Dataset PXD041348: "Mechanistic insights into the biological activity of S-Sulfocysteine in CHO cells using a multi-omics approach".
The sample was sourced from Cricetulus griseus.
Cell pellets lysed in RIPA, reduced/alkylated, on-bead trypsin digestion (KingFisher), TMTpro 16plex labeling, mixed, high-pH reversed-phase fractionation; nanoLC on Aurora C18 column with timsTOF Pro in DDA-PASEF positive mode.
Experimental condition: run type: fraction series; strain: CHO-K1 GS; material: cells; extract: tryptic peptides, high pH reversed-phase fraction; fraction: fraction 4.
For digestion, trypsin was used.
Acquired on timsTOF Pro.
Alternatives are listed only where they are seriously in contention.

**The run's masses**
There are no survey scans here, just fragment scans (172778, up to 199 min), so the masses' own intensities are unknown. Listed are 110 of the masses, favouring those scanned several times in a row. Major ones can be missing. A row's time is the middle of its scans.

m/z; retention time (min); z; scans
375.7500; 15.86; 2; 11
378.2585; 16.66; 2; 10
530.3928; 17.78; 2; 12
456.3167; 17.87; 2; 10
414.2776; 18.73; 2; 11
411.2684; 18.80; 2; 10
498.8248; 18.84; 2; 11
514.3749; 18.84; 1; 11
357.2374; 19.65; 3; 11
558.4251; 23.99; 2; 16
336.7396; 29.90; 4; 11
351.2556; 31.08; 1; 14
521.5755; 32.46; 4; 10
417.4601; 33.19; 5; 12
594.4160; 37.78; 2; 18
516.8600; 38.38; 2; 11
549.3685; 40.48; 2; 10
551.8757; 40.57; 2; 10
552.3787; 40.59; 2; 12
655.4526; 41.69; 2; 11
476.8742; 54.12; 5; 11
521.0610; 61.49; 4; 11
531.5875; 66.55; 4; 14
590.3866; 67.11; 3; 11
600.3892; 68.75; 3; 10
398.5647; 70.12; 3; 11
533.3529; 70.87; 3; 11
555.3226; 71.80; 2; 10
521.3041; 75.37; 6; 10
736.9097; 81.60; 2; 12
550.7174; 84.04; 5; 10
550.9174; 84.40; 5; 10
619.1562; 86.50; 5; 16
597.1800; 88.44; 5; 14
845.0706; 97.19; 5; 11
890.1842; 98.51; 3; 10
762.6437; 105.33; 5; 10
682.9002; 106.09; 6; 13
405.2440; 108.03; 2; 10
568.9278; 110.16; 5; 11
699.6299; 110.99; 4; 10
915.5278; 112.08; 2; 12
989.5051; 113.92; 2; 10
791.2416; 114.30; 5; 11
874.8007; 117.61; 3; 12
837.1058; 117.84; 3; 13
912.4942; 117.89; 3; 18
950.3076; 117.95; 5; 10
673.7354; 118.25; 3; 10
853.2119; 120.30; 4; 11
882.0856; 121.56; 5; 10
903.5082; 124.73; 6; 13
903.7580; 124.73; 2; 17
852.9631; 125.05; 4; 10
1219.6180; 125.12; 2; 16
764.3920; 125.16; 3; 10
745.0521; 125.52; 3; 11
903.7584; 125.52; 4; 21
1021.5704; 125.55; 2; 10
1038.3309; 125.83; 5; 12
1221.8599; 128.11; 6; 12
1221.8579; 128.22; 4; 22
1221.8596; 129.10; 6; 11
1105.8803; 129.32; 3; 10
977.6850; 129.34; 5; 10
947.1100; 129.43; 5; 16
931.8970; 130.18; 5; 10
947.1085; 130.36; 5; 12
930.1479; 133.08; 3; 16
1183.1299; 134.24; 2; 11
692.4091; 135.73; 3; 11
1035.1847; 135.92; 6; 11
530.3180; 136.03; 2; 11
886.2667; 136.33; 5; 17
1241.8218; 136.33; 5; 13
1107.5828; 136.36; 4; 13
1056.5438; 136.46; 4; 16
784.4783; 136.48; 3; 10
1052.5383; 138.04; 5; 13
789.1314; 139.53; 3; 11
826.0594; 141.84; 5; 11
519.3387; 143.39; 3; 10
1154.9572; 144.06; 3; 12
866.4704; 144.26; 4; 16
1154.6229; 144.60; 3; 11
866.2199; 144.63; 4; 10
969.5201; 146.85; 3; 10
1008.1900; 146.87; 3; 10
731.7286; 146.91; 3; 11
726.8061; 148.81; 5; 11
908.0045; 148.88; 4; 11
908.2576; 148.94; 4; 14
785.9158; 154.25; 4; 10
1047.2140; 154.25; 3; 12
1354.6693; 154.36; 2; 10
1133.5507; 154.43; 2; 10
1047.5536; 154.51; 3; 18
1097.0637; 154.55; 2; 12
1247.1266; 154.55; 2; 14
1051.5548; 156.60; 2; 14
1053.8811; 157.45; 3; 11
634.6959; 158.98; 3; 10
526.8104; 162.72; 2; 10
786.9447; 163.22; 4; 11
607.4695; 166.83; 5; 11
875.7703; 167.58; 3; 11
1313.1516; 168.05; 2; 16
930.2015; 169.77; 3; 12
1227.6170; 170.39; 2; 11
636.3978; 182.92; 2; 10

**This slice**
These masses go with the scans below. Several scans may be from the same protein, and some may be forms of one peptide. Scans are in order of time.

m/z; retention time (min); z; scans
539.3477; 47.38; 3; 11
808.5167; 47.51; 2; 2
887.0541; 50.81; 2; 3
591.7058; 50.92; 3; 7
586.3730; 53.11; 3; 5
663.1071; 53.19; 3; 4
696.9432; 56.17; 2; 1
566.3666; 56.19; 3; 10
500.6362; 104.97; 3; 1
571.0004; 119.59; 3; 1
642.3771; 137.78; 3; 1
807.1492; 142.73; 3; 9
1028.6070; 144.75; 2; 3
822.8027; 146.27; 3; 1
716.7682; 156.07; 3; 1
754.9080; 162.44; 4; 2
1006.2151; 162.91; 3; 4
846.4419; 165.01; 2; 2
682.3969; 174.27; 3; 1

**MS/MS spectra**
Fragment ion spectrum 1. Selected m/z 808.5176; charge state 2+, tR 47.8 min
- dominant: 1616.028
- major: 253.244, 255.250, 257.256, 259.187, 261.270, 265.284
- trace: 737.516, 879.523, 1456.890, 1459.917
Putative peptide: (+304.21)-K(+304.21)TGAAAGK(+304.21) (confidence 60%)
From: a variant or close relative of Histone H2A type 1 (I79_008702, G3HDT6), if the peptide is right
Identified fragments:
  737.516 b(1)
  879.523 y(7)
  1616.028 precursor

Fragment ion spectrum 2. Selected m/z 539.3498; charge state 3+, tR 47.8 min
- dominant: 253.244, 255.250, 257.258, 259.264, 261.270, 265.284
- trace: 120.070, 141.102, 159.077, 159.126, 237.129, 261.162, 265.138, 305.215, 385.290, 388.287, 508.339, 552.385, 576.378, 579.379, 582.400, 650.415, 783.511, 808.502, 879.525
Putative peptide: (+304.21)-K(+304.21)TGAAAGK(+304.21) (confidence 90%)
From: a variant or close relative of Histone H2A type 1 (I79_008702, G3HDT6)
Identified fragments:
  305.215 whole tag
  508.339 y(2)
  579.379 y(3)
  650.415 y(4)
  879.525 y(7)

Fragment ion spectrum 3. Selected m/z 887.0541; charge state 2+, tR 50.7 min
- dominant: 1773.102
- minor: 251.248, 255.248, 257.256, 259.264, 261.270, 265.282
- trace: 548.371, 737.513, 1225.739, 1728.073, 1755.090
Putative peptide: (+304.21)-K(+304.21)ATGSATPK(+304.21) (confidence 90%)
From: a variant or close relative of Histone H2A type 1 (I79_008702, G3HDT6)
Identified fragments:
  548.371 y(2)
  737.513 b(1)
  1225.739 b(7)
  1773.102 precursor

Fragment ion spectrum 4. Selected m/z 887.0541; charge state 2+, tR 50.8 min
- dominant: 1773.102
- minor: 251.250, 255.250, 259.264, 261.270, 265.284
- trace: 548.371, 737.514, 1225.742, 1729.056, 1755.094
Same precursor as scan 3 and at about the same time. Recurring here: that scan's b(1), b(7) and y(2).
Putative peptide: (+304.21)-K(+304.21)ATGSATPK(+304.21) (confidence 90%)
From: a variant or close relative of Histone H2A type 1 (I79_008702, G3HDT6)
Identified fragments:
  548.371 y(2)
  737.514 b(1)
  1225.742 b(7)
  1773.102 precursor

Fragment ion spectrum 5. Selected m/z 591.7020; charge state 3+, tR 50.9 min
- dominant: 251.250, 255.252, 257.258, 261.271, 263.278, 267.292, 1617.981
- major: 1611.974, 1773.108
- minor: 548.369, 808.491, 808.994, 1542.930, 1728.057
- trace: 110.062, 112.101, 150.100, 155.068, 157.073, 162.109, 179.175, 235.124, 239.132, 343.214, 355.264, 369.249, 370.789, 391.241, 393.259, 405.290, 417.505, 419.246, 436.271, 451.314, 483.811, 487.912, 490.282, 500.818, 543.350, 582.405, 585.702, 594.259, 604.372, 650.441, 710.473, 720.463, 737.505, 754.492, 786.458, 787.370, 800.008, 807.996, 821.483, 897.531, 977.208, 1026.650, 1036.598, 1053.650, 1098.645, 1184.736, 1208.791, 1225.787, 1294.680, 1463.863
Putative peptide: (+304.21)-K(+304.21)ATGSATPK(+304.21) (confidence 90%)
From: a variant or close relative of Histone H2A type 1 (I79_008702, G3HDT6)
Identified fragments:
  451.314 y(1)
  483.811 b(4)++
  548.369 y(2)
  585.702 precursor-H2O+++
  604.372 b(7)-H2O++
  720.463 y(4)
  737.505 b(1)
  1036.598 y(8)
  1053.650 b(5)

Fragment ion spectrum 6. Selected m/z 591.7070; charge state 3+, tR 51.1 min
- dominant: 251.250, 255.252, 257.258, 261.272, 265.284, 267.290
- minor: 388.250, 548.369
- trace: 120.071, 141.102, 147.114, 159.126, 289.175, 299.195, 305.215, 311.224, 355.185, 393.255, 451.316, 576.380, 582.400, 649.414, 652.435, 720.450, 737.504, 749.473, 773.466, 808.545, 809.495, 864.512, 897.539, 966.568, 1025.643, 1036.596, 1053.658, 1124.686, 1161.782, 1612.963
The same precursor as scan 5 and at about the same time. Recurring here: scan 5's b(1), b(5), y(1), y(2), y(4) and y(8).
Putative peptide: (+304.21)-K(+304.21)ATGSATPK(+304.21) (confidence 90%)
From: a variant or close relative of Histone H2A type 1 (I79_008702, G3HDT6)
Identified fragments:
  451.316 y(1)
  548.369 y(2)
  649.414 y(3)
  720.450 y(4)
  737.504 b(1)
  808.545 b(2)
  864.512 y(6)
  1036.596 y(8)
  1053.658 b(5)
  1124.686 b(6)

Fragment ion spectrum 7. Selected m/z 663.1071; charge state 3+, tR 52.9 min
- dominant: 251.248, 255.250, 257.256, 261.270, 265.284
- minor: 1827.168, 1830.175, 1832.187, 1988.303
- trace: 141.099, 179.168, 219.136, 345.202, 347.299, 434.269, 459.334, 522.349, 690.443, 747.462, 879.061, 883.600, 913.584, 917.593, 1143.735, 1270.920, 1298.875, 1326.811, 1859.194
Putative peptide: (+304.21)-AK(+304.21)K(+304.21)PAGAK(+304.21) (confidence 90%)
From: a variant or close relative of Histone H2A type 1 (I79_008702, G3HDT6)
Identified fragments:
  522.349 y(2)
  747.462 y(5)

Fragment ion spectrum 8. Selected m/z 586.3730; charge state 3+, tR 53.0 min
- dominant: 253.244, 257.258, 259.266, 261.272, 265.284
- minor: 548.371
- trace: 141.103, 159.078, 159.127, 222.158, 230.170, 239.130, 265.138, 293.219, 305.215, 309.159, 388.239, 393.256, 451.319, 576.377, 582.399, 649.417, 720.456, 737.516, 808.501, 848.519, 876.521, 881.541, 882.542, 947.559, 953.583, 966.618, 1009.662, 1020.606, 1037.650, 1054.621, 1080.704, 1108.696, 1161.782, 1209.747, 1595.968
Putative peptide: (+304.21)-K(+304.21)ATGAATPK(+304.21) (confidence 90%)
From: a variant or close relative of Histone H2A type 1 (I79_008702, G3HDT6)
Identified fragments:
  305.215 whole tag
  451.319 y(1)
  548.371 y(2)
  649.417 y(3)
  720.456 y(4)
  737.516 b(1)
  848.519 y(6)
  966.618 b(4)
  1009.662 a(5)
  1020.606 y(8)
  1037.650 b(5)
  1080.704 a(6)
  1108.696 b(6)
  1209.747 b(7)

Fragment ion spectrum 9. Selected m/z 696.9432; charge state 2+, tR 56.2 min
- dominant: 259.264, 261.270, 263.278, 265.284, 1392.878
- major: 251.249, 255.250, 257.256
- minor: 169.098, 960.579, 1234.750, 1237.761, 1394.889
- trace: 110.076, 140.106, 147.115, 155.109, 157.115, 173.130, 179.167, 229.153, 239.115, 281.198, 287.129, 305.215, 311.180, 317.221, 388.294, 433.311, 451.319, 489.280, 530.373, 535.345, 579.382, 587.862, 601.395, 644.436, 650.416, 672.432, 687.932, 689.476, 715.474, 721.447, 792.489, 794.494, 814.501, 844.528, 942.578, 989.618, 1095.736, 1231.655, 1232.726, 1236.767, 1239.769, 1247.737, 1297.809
Putative peptide: K(+304.21)PAAAAGAK(+304.21) (confidence 85%)
From: Histone H2A type 1 (I79_008702, G3HDT6)
Identified fragments:
  305.215 whole tag
  433.311 y(1)-H2O
  451.319 y(1)
  579.382 y(3)
  601.395 b(3)
  644.436 a(4)
  650.416 y(4)
  672.432 b(4)
  687.932 precursor-H2O++
  721.447 y(5)
  792.489 y(6)
  814.501 b(6)
  942.578 b(8)
  960.579 y(8)
  1392.878 precursor

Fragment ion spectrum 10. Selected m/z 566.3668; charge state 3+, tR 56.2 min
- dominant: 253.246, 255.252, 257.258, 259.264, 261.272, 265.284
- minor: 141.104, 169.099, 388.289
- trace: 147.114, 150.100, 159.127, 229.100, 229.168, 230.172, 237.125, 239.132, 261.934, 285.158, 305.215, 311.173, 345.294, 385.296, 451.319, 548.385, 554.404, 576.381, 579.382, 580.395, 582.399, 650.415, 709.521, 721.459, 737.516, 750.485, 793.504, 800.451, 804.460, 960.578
Relative to scan 9, this peptide measures about 304.21 Da heavier. The peaks in common include scan 9's y(1), y(3), y(4), y(5) and y(8).
Putative peptide: (+304.21)-K(+304.21)PAAAAGAK(+304.21) (confidence 90%)
From: Histone H2A type 1 (I79_008702, G3HDT6)
Identified fragments:
  305.215 whole tag
  451.319 y(1)
  579.382 y(3)
  650.415 y(4)
  709.521 a(1)
  721.459 y(5)
  737.516 b(1)
  960.578 y(8)

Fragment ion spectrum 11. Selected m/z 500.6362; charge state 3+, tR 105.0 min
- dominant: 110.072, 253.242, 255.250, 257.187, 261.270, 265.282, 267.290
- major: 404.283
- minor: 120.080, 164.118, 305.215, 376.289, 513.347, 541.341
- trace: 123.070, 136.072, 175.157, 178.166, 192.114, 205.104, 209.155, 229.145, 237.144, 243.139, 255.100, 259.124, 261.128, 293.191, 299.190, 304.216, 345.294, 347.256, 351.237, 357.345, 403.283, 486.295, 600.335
Putative peptide: not identified

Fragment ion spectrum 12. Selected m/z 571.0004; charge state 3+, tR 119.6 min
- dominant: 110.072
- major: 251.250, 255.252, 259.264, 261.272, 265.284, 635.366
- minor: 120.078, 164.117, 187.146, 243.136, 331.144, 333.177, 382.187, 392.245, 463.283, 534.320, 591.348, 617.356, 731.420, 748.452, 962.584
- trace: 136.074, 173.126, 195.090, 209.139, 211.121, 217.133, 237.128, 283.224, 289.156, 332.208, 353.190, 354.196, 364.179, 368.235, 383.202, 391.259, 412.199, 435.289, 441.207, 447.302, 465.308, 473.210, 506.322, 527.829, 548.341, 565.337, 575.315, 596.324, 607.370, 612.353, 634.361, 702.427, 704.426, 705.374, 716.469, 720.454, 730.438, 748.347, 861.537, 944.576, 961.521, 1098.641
Putative peptide: (+304.21)-SAATLITHPFHVI (confidence 99%)
From: Mitochondrial carrier homolog 2 (Mtch2, A0A8C2N3N0)
Identified fragments:
  110.072 H immonium
  382.187 HPF internal
  392.245 b(1)
  435.289 a(2)
  463.283 b(2)
  506.322 a(3)
  534.320 b(3)
  607.370 a(4)
  612.353 y(5)
  617.356 b(4)-H2O
  635.366 b(4)
  720.454 a(5)
  730.438 b(5)-H2O
  748.452 b(5)
  861.537 b(6)
  944.576 b(7)-H2O
  962.584 b(7)

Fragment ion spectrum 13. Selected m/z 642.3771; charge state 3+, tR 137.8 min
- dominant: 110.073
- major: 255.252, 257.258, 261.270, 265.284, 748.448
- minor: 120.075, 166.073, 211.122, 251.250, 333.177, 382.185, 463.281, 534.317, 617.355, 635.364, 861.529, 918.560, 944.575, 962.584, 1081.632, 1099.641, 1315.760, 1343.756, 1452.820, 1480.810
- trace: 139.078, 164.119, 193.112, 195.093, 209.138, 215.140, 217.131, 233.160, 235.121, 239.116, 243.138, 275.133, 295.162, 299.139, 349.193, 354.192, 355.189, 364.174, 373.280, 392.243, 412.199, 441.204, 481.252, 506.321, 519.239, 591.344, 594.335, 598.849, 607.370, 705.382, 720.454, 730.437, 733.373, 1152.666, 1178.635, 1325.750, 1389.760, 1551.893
Relative to scan 12, the neutral mass is about 214.13 Da heavier. Shared peaks include scan 12's b(1), b(2), b(3), b(4), b(5), b(6) and b(7).
Putative peptide: (+304.21)-SAATLITHPFHVITL (confidence 99%)
From: Mitochondrial carrier homolog 2 (Mtch2, A0A8C2N3N0)
Identified fragments:
  110.073 H immonium
  215.140 y(2)-H2O
  382.185 HPF internal
  392.243 b(1)
  463.281 b(2)
  481.252 PFHV internal
  506.321 a(3)
  519.239 HPFH internal
  534.317 b(3)
  594.335 PFHVI internal
  598.849 b(9)++
  607.370 a(4)
  617.355 b(4)-H2O
  635.364 b(4)
  720.454 a(5)
  730.437 b(5)-H2O
  748.448 b(5)
  861.529 b(6)
  944.575 b(7)-H2O
  962.584 b(7)
  1081.632 b(8)-H2O
  1099.641 b(8)
  1315.760 a(10)
  1325.750 b(10)-H2O
  1343.756 b(10)
  1452.820 a(11)
  1480.810 b(11)

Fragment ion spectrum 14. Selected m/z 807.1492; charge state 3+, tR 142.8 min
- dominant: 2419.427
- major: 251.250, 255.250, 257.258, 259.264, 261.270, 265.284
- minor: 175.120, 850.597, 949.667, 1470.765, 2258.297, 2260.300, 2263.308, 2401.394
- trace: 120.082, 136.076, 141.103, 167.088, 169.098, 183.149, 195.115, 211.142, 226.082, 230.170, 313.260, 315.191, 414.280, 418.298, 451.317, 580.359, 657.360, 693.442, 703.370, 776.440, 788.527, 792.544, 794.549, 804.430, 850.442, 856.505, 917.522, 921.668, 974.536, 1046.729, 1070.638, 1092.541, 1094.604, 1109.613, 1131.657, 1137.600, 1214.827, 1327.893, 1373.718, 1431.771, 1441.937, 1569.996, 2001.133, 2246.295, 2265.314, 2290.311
Putative peptide: (+304.21)-LK(+304.21)VPPAINQFTQALDR (confidence 99%)
From: 60S ribosomal protein L7a (Rpl7a, A0A8C2M728)
Identified fragments:
  120.082 F immonium
  175.120 y(1)
  418.298 b(1)
  703.370 y(6)
  850.442 y(7)
  850.597 b(2)
  921.668 a(3)
  949.667 b(3)
  1046.729 b(4)
  1092.541 y(9)
  1327.893 b(7)
  1373.718 y(12)
  1441.937 b(8)
  1470.765 y(13)
  1569.996 b(9)
  2419.427 precursor
Probably co-isolated: (+304.21)-HSQFIGYPITLYLEK(+304.21) (3+), giving y(1) 451.317, y(2) 580.359, b(3) 657.360, y(3) 693.442, b(4) 804.430, y(4) 856.505, b(6) 974.536, y(6) 1070.638, b(7) 1137.600

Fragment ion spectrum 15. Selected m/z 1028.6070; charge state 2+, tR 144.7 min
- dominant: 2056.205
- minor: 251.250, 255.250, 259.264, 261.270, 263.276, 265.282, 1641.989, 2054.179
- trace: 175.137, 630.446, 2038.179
Putative peptide: (+304.21)-VLIQVGYEPLPPTIGR (confidence 60%)
From: Mitochondrial carrier homolog 2 (Mtch2, A0A8C2N3N0), if the peptide is right
Identified fragments:
  630.446 b(3)
  2056.205 precursor

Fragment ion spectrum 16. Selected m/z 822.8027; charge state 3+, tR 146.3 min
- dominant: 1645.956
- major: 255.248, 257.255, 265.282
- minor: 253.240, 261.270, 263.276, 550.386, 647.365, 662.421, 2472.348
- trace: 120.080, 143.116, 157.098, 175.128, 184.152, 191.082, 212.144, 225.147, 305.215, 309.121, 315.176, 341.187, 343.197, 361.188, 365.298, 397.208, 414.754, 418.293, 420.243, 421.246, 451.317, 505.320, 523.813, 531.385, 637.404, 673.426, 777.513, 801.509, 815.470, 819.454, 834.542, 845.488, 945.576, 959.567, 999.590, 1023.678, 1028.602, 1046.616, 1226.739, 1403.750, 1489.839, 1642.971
Putative peptide: (+304.21)-ILMPSLSPTMEQGNIVK(+304.21) (confidence 90%)
From: Dihydrolipoamide acetyltransferase component of pyruvate dehydrogenase complex (Pdhx, A0A9J7GBZ7)
Identified fragments:
  305.215 whole tag
  418.293 b(1)
  451.317 y(1)
  531.385 b(2)
  550.386 y(2)
  662.421 b(3)
  777.513 y(4)
  834.542 y(5)
  945.576 y(6)-NH3
  1028.602 b(7)-H2O
  1046.616 b(7)
  1403.750 y(10)-NH3

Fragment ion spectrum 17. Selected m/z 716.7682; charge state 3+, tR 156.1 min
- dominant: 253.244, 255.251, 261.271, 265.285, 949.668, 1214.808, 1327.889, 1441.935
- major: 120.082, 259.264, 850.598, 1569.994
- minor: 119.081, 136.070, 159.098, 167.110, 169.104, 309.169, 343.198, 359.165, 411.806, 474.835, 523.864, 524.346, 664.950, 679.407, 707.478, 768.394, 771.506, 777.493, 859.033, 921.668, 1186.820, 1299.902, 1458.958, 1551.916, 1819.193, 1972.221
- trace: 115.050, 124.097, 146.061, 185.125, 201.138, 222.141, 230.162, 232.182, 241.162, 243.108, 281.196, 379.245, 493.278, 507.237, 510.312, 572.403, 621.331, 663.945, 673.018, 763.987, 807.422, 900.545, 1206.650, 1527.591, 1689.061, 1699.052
Relative to scan 14, this peptide measures about 271.14 Da lighter. Shared peaks include scan 14's b(2), b(3), b(7), b(8) and b(9).
Putative peptide: (+304.21)-LK(+304.21)VPPAINQFTQAL (confidence 98%)
From: 60S ribosomal protein L7a (Rpl7a, A0A8C2M728)
Identified fragments:
  120.082 F immonium
  243.108 NQ internal
  493.278 PPAIN internal
  523.864 b(4)++
  621.331 PPAINQ internal
  850.598 b(2)
  859.033 b(10)++
  900.545 b(11)-H2O++
  921.668 a(3)
  949.668 b(3)
  1186.820 a(6)
  1214.808 b(6)
  1299.902 a(7)
  1327.889 b(7)
  1441.935 b(8)
  1569.994 b(9)
  1699.052 b(10)-H2O

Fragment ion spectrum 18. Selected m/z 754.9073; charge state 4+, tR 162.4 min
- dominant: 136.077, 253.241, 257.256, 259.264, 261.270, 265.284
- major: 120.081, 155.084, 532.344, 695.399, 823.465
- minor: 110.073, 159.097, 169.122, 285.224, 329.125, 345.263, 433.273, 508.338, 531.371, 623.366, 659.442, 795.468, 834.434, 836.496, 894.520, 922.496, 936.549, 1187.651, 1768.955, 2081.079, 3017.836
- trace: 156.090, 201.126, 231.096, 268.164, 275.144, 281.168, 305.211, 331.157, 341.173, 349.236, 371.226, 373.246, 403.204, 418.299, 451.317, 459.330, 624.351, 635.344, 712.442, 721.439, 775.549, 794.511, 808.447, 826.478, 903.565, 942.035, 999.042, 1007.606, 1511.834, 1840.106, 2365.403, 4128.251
Putative peptide: (+304.21)-QVYQLPGLFC(+57.02)YAQHIASIDGK(+304.21) (confidence 99%)
From: Mitochondrial carrier homolog 2 (Mtch2, A0A8C2N3N0)
Identified fragments:
  110.073 H immonium
  120.081 F immonium
  136.077 Y immonium
  268.164 LPG internal
  433.273 b(1)
  451.317 y(1)
  508.338 y(2)
  532.344 b(2)
  623.366 y(3)
  695.399 b(3)
  795.468 a(4)
  823.465 b(4)
  894.520 y(6)
  936.549 b(5)
  1007.606 y(7)
  2081.079 y(16)

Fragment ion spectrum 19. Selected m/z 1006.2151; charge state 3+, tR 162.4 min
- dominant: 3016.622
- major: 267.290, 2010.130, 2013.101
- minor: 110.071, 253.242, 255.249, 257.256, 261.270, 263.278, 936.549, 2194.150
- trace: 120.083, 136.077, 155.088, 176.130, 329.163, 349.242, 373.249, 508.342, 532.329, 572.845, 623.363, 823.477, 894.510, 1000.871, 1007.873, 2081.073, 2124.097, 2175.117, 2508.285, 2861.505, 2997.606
The same neutral mass as scan 18, at another charge and at about the same time. The peaks in common include that scan's b(4), b(5), y(2), y(3), y(6) and y(16).
Putative peptide: (+304.21)-QVYQLPGLFC(+57.02)YAQHIASIDGK(+304.21) (confidence 90%)
From: Mitochondrial carrier homolog 2 (Mtch2, A0A8C2N3N0)
Identified fragments:
  110.071 H immonium
  120.083 F immonium
  136.077 Y immonium
  508.342 y(2)
  572.845 y(8)++
  623.363 y(3)
  823.477 b(4)
  894.510 y(6)
  936.549 b(5)
  2081.073 y(16)
  2194.150 b(16)
  3016.622 precursor

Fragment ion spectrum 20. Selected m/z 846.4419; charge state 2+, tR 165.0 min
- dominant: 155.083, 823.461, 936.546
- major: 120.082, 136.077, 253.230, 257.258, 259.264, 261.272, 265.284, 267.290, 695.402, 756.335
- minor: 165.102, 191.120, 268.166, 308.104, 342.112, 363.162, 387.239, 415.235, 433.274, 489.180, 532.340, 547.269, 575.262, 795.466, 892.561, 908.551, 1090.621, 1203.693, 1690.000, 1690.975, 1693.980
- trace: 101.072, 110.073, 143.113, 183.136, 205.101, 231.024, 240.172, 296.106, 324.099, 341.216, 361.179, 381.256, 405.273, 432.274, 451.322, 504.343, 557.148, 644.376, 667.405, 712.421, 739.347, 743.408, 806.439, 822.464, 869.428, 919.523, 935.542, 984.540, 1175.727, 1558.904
Relative to scan 18, this peptide measures about 1324.73 Da lighter. Shared peaks include scan 18's b(1), b(2), b(3), b(4) and b(5). Moved by the same mass: that scan's y(16) to 756.335 (y(6) here).
Putative peptide: (+304.21)-QVYQLPGLFC(+57.02)Y (confidence 99%)
From: Mitochondrial carrier homolog 2 (Mtch2, A0A8C2N3N0)
Identified fragments:
  101.072 Q immonium
  120.082 F immonium
  136.077 Y immonium
  155.083 PG internal
  268.166 LPG internal
  308.104 FC(+57.02) internal
  324.099 y(2)-H2O
  342.112 y(2)
  405.273 a(1)
  415.235 PGLF internal
  433.274 b(1)
  489.180 y(3)
  504.343 a(2)
  532.340 b(2)
  575.262 PGLFC(+57.02) internal
  667.405 a(3)
  695.402 b(3)
  756.335 y(6)
  795.466 a(4)
  806.439 b(4)-NH3
  823.461 b(4)
  869.428 y(7)
  908.551 a(5)
  919.523 b(5)-NH3
  936.546 b(5)
  1090.621 b(7)
  1203.693 b(8)

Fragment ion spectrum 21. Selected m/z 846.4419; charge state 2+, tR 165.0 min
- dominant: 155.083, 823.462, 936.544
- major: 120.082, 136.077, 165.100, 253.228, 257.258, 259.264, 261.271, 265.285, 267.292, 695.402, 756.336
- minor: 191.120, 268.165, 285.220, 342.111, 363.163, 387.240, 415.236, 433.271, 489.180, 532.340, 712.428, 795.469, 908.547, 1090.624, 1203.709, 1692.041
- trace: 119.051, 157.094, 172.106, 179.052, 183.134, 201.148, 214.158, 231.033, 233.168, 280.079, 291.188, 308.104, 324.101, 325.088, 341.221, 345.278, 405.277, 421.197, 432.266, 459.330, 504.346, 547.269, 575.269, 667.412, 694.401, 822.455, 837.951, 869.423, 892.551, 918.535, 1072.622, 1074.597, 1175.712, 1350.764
The same precursor as scan 20 and at about the same time. Recurring here: scan 20's b(4), b(5), b(7), b(8), y(2), y(3), y(6) and y(7).
Putative peptide: (+304.21)-QVYQLPGLFC(+57.02)Y (confidence 99%)
From: Mitochondrial carrier homolog 2 (Mtch2, A0A8C2N3N0)
Identified fragments:
  120.082 F immonium
  136.077 Y immonium
  155.083 PG internal
  268.165 LPG internal
  308.104 FC(+57.02) internal
  324.101 y(2)-H2O
  342.111 y(2)
  405.277 a(1)
  415.236 PGLF internal
  433.271 b(1)
  489.180 y(3)
  504.346 a(2)
  532.340 b(2)
  667.412 a(3)
  695.402 b(3)
  756.336 y(6)
  795.469 a(4)
  823.462 b(4)
  869.423 y(7)
  908.547 a(5)
  918.535 b(5)-H2O
  936.544 b(5)
  1090.624 b(7)
  1175.712 a(8)
  1203.709 b(8)
  1350.764 b(9)

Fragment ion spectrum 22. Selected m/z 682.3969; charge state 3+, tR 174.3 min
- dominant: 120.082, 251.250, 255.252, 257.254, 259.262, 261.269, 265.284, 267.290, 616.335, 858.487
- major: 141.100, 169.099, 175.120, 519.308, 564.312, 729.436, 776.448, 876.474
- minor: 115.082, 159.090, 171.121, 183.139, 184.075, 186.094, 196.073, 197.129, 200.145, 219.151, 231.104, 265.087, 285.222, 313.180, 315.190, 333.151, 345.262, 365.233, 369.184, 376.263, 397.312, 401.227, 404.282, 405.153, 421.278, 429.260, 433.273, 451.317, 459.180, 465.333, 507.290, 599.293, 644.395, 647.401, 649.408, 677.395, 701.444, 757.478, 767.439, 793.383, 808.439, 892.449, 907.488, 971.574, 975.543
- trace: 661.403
Putative peptide: (+304.21)-VDPIELVVFLPALC(+57.02)R (confidence 99%)
From: 60S ribosomal protein L7a (Rpl7a, A0A8C2M728)
Identified fragments:
  120.082 F immonium
  175.120 y(1)
  404.282 b(1)
  519.308 b(2)
  599.293 y(5)-NH3
  858.487 b(5)
  876.474 y(7)
  971.574 b(6)
  975.543 y(8)

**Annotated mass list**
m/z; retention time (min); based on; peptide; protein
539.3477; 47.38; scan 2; (+304.21)-K(+304.21)TGAAAGK(+304.21); a variant or close relative of Histone H2A type 1 (G3HDT6)
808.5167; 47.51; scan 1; (+304.21)-K(+304.21)TGAAAGK(+304.21) (uncertain); a variant or close relative of Histone H2A type 1 (G3HDT6), if the peptide is right
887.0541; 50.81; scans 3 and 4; (+304.21)-K(+304.21)ATGSATPK(+304.21); a variant or close relative of Histone H2A type 1 (G3HDT6)
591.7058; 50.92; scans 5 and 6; (+304.21)-K(+304.21)ATGSATPK(+304.21); a variant or close relative of Histone H2A type 1 (G3HDT6)
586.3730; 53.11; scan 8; (+304.21)-K(+304.21)ATGAATPK(+304.21); a variant or close relative of Histone H2A type 1 (G3HDT6)
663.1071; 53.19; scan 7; (+304.21)-AK(+304.21)K(+304.21)PAGAK(+304.21); a variant or close relative of Histone H2A type 1 (G3HDT6)
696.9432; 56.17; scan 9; K(+304.21)PAAAAGAK(+304.21); Histone H2A type 1 (G3HDT6)
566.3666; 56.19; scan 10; (+304.21)-K(+304.21)PAAAAGAK(+304.21); Histone H2A type 1 (G3HDT6)
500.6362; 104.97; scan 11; no label; -
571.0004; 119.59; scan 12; (+304.21)-SAATLITHPFHVI; Mtch2
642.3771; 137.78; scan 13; (+304.21)-SAATLITHPFHVITL; Mtch2
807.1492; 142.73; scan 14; (+304.21)-LK(+304.21)VPPAINQFTQALDR; Rpl7a
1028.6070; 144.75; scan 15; (+304.21)-VLIQVGYEPLPPTIGR (uncertain); Mtch2, if the peptide is right
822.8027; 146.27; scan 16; (+304.21)-ILMPSLSPTMEQGNIVK(+304.21); Pdhx
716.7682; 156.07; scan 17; (+304.21)-LK(+304.21)VPPAINQFTQAL; Rpl7a
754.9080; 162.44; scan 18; (+304.21)-QVYQLPGLFC(+57.02)YAQHIASIDGK(+304.21); Mtch2
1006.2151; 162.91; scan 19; (+304.21)-QVYQLPGLFC(+57.02)YAQHIASIDGK(+304.21); Mtch2
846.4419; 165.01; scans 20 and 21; (+304.21)-QVYQLPGLFC(+57.02)Y; Mtch2
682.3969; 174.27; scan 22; (+304.21)-VDPIELVVFLPALC(+57.02)R; Rpl7a

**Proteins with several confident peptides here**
- Scans 2, 3, 4, 5, 6, 7, 8, 9 and 10: 5 peptides of Histone H2A type 1 (I79_008702, G3HDT6) or of its close relatives. Scan 1 may belong here too.
- Scans 12, 13, 18, 19, 20 and 21: 4 peptides of Mitochondrial carrier homolog 2 (Mtch2, A0A8C2N3N0). These scans cover residues 47-67 and 132-146 of its 303 residues. Scan 15 may belong here too.
- Scans 14, 17 and 22: 3 peptides of 60S ribosomal protein L7a (Rpl7a, A0A8C2M728). These scans cover residues 74-89 and 161-175 of its 266 residues.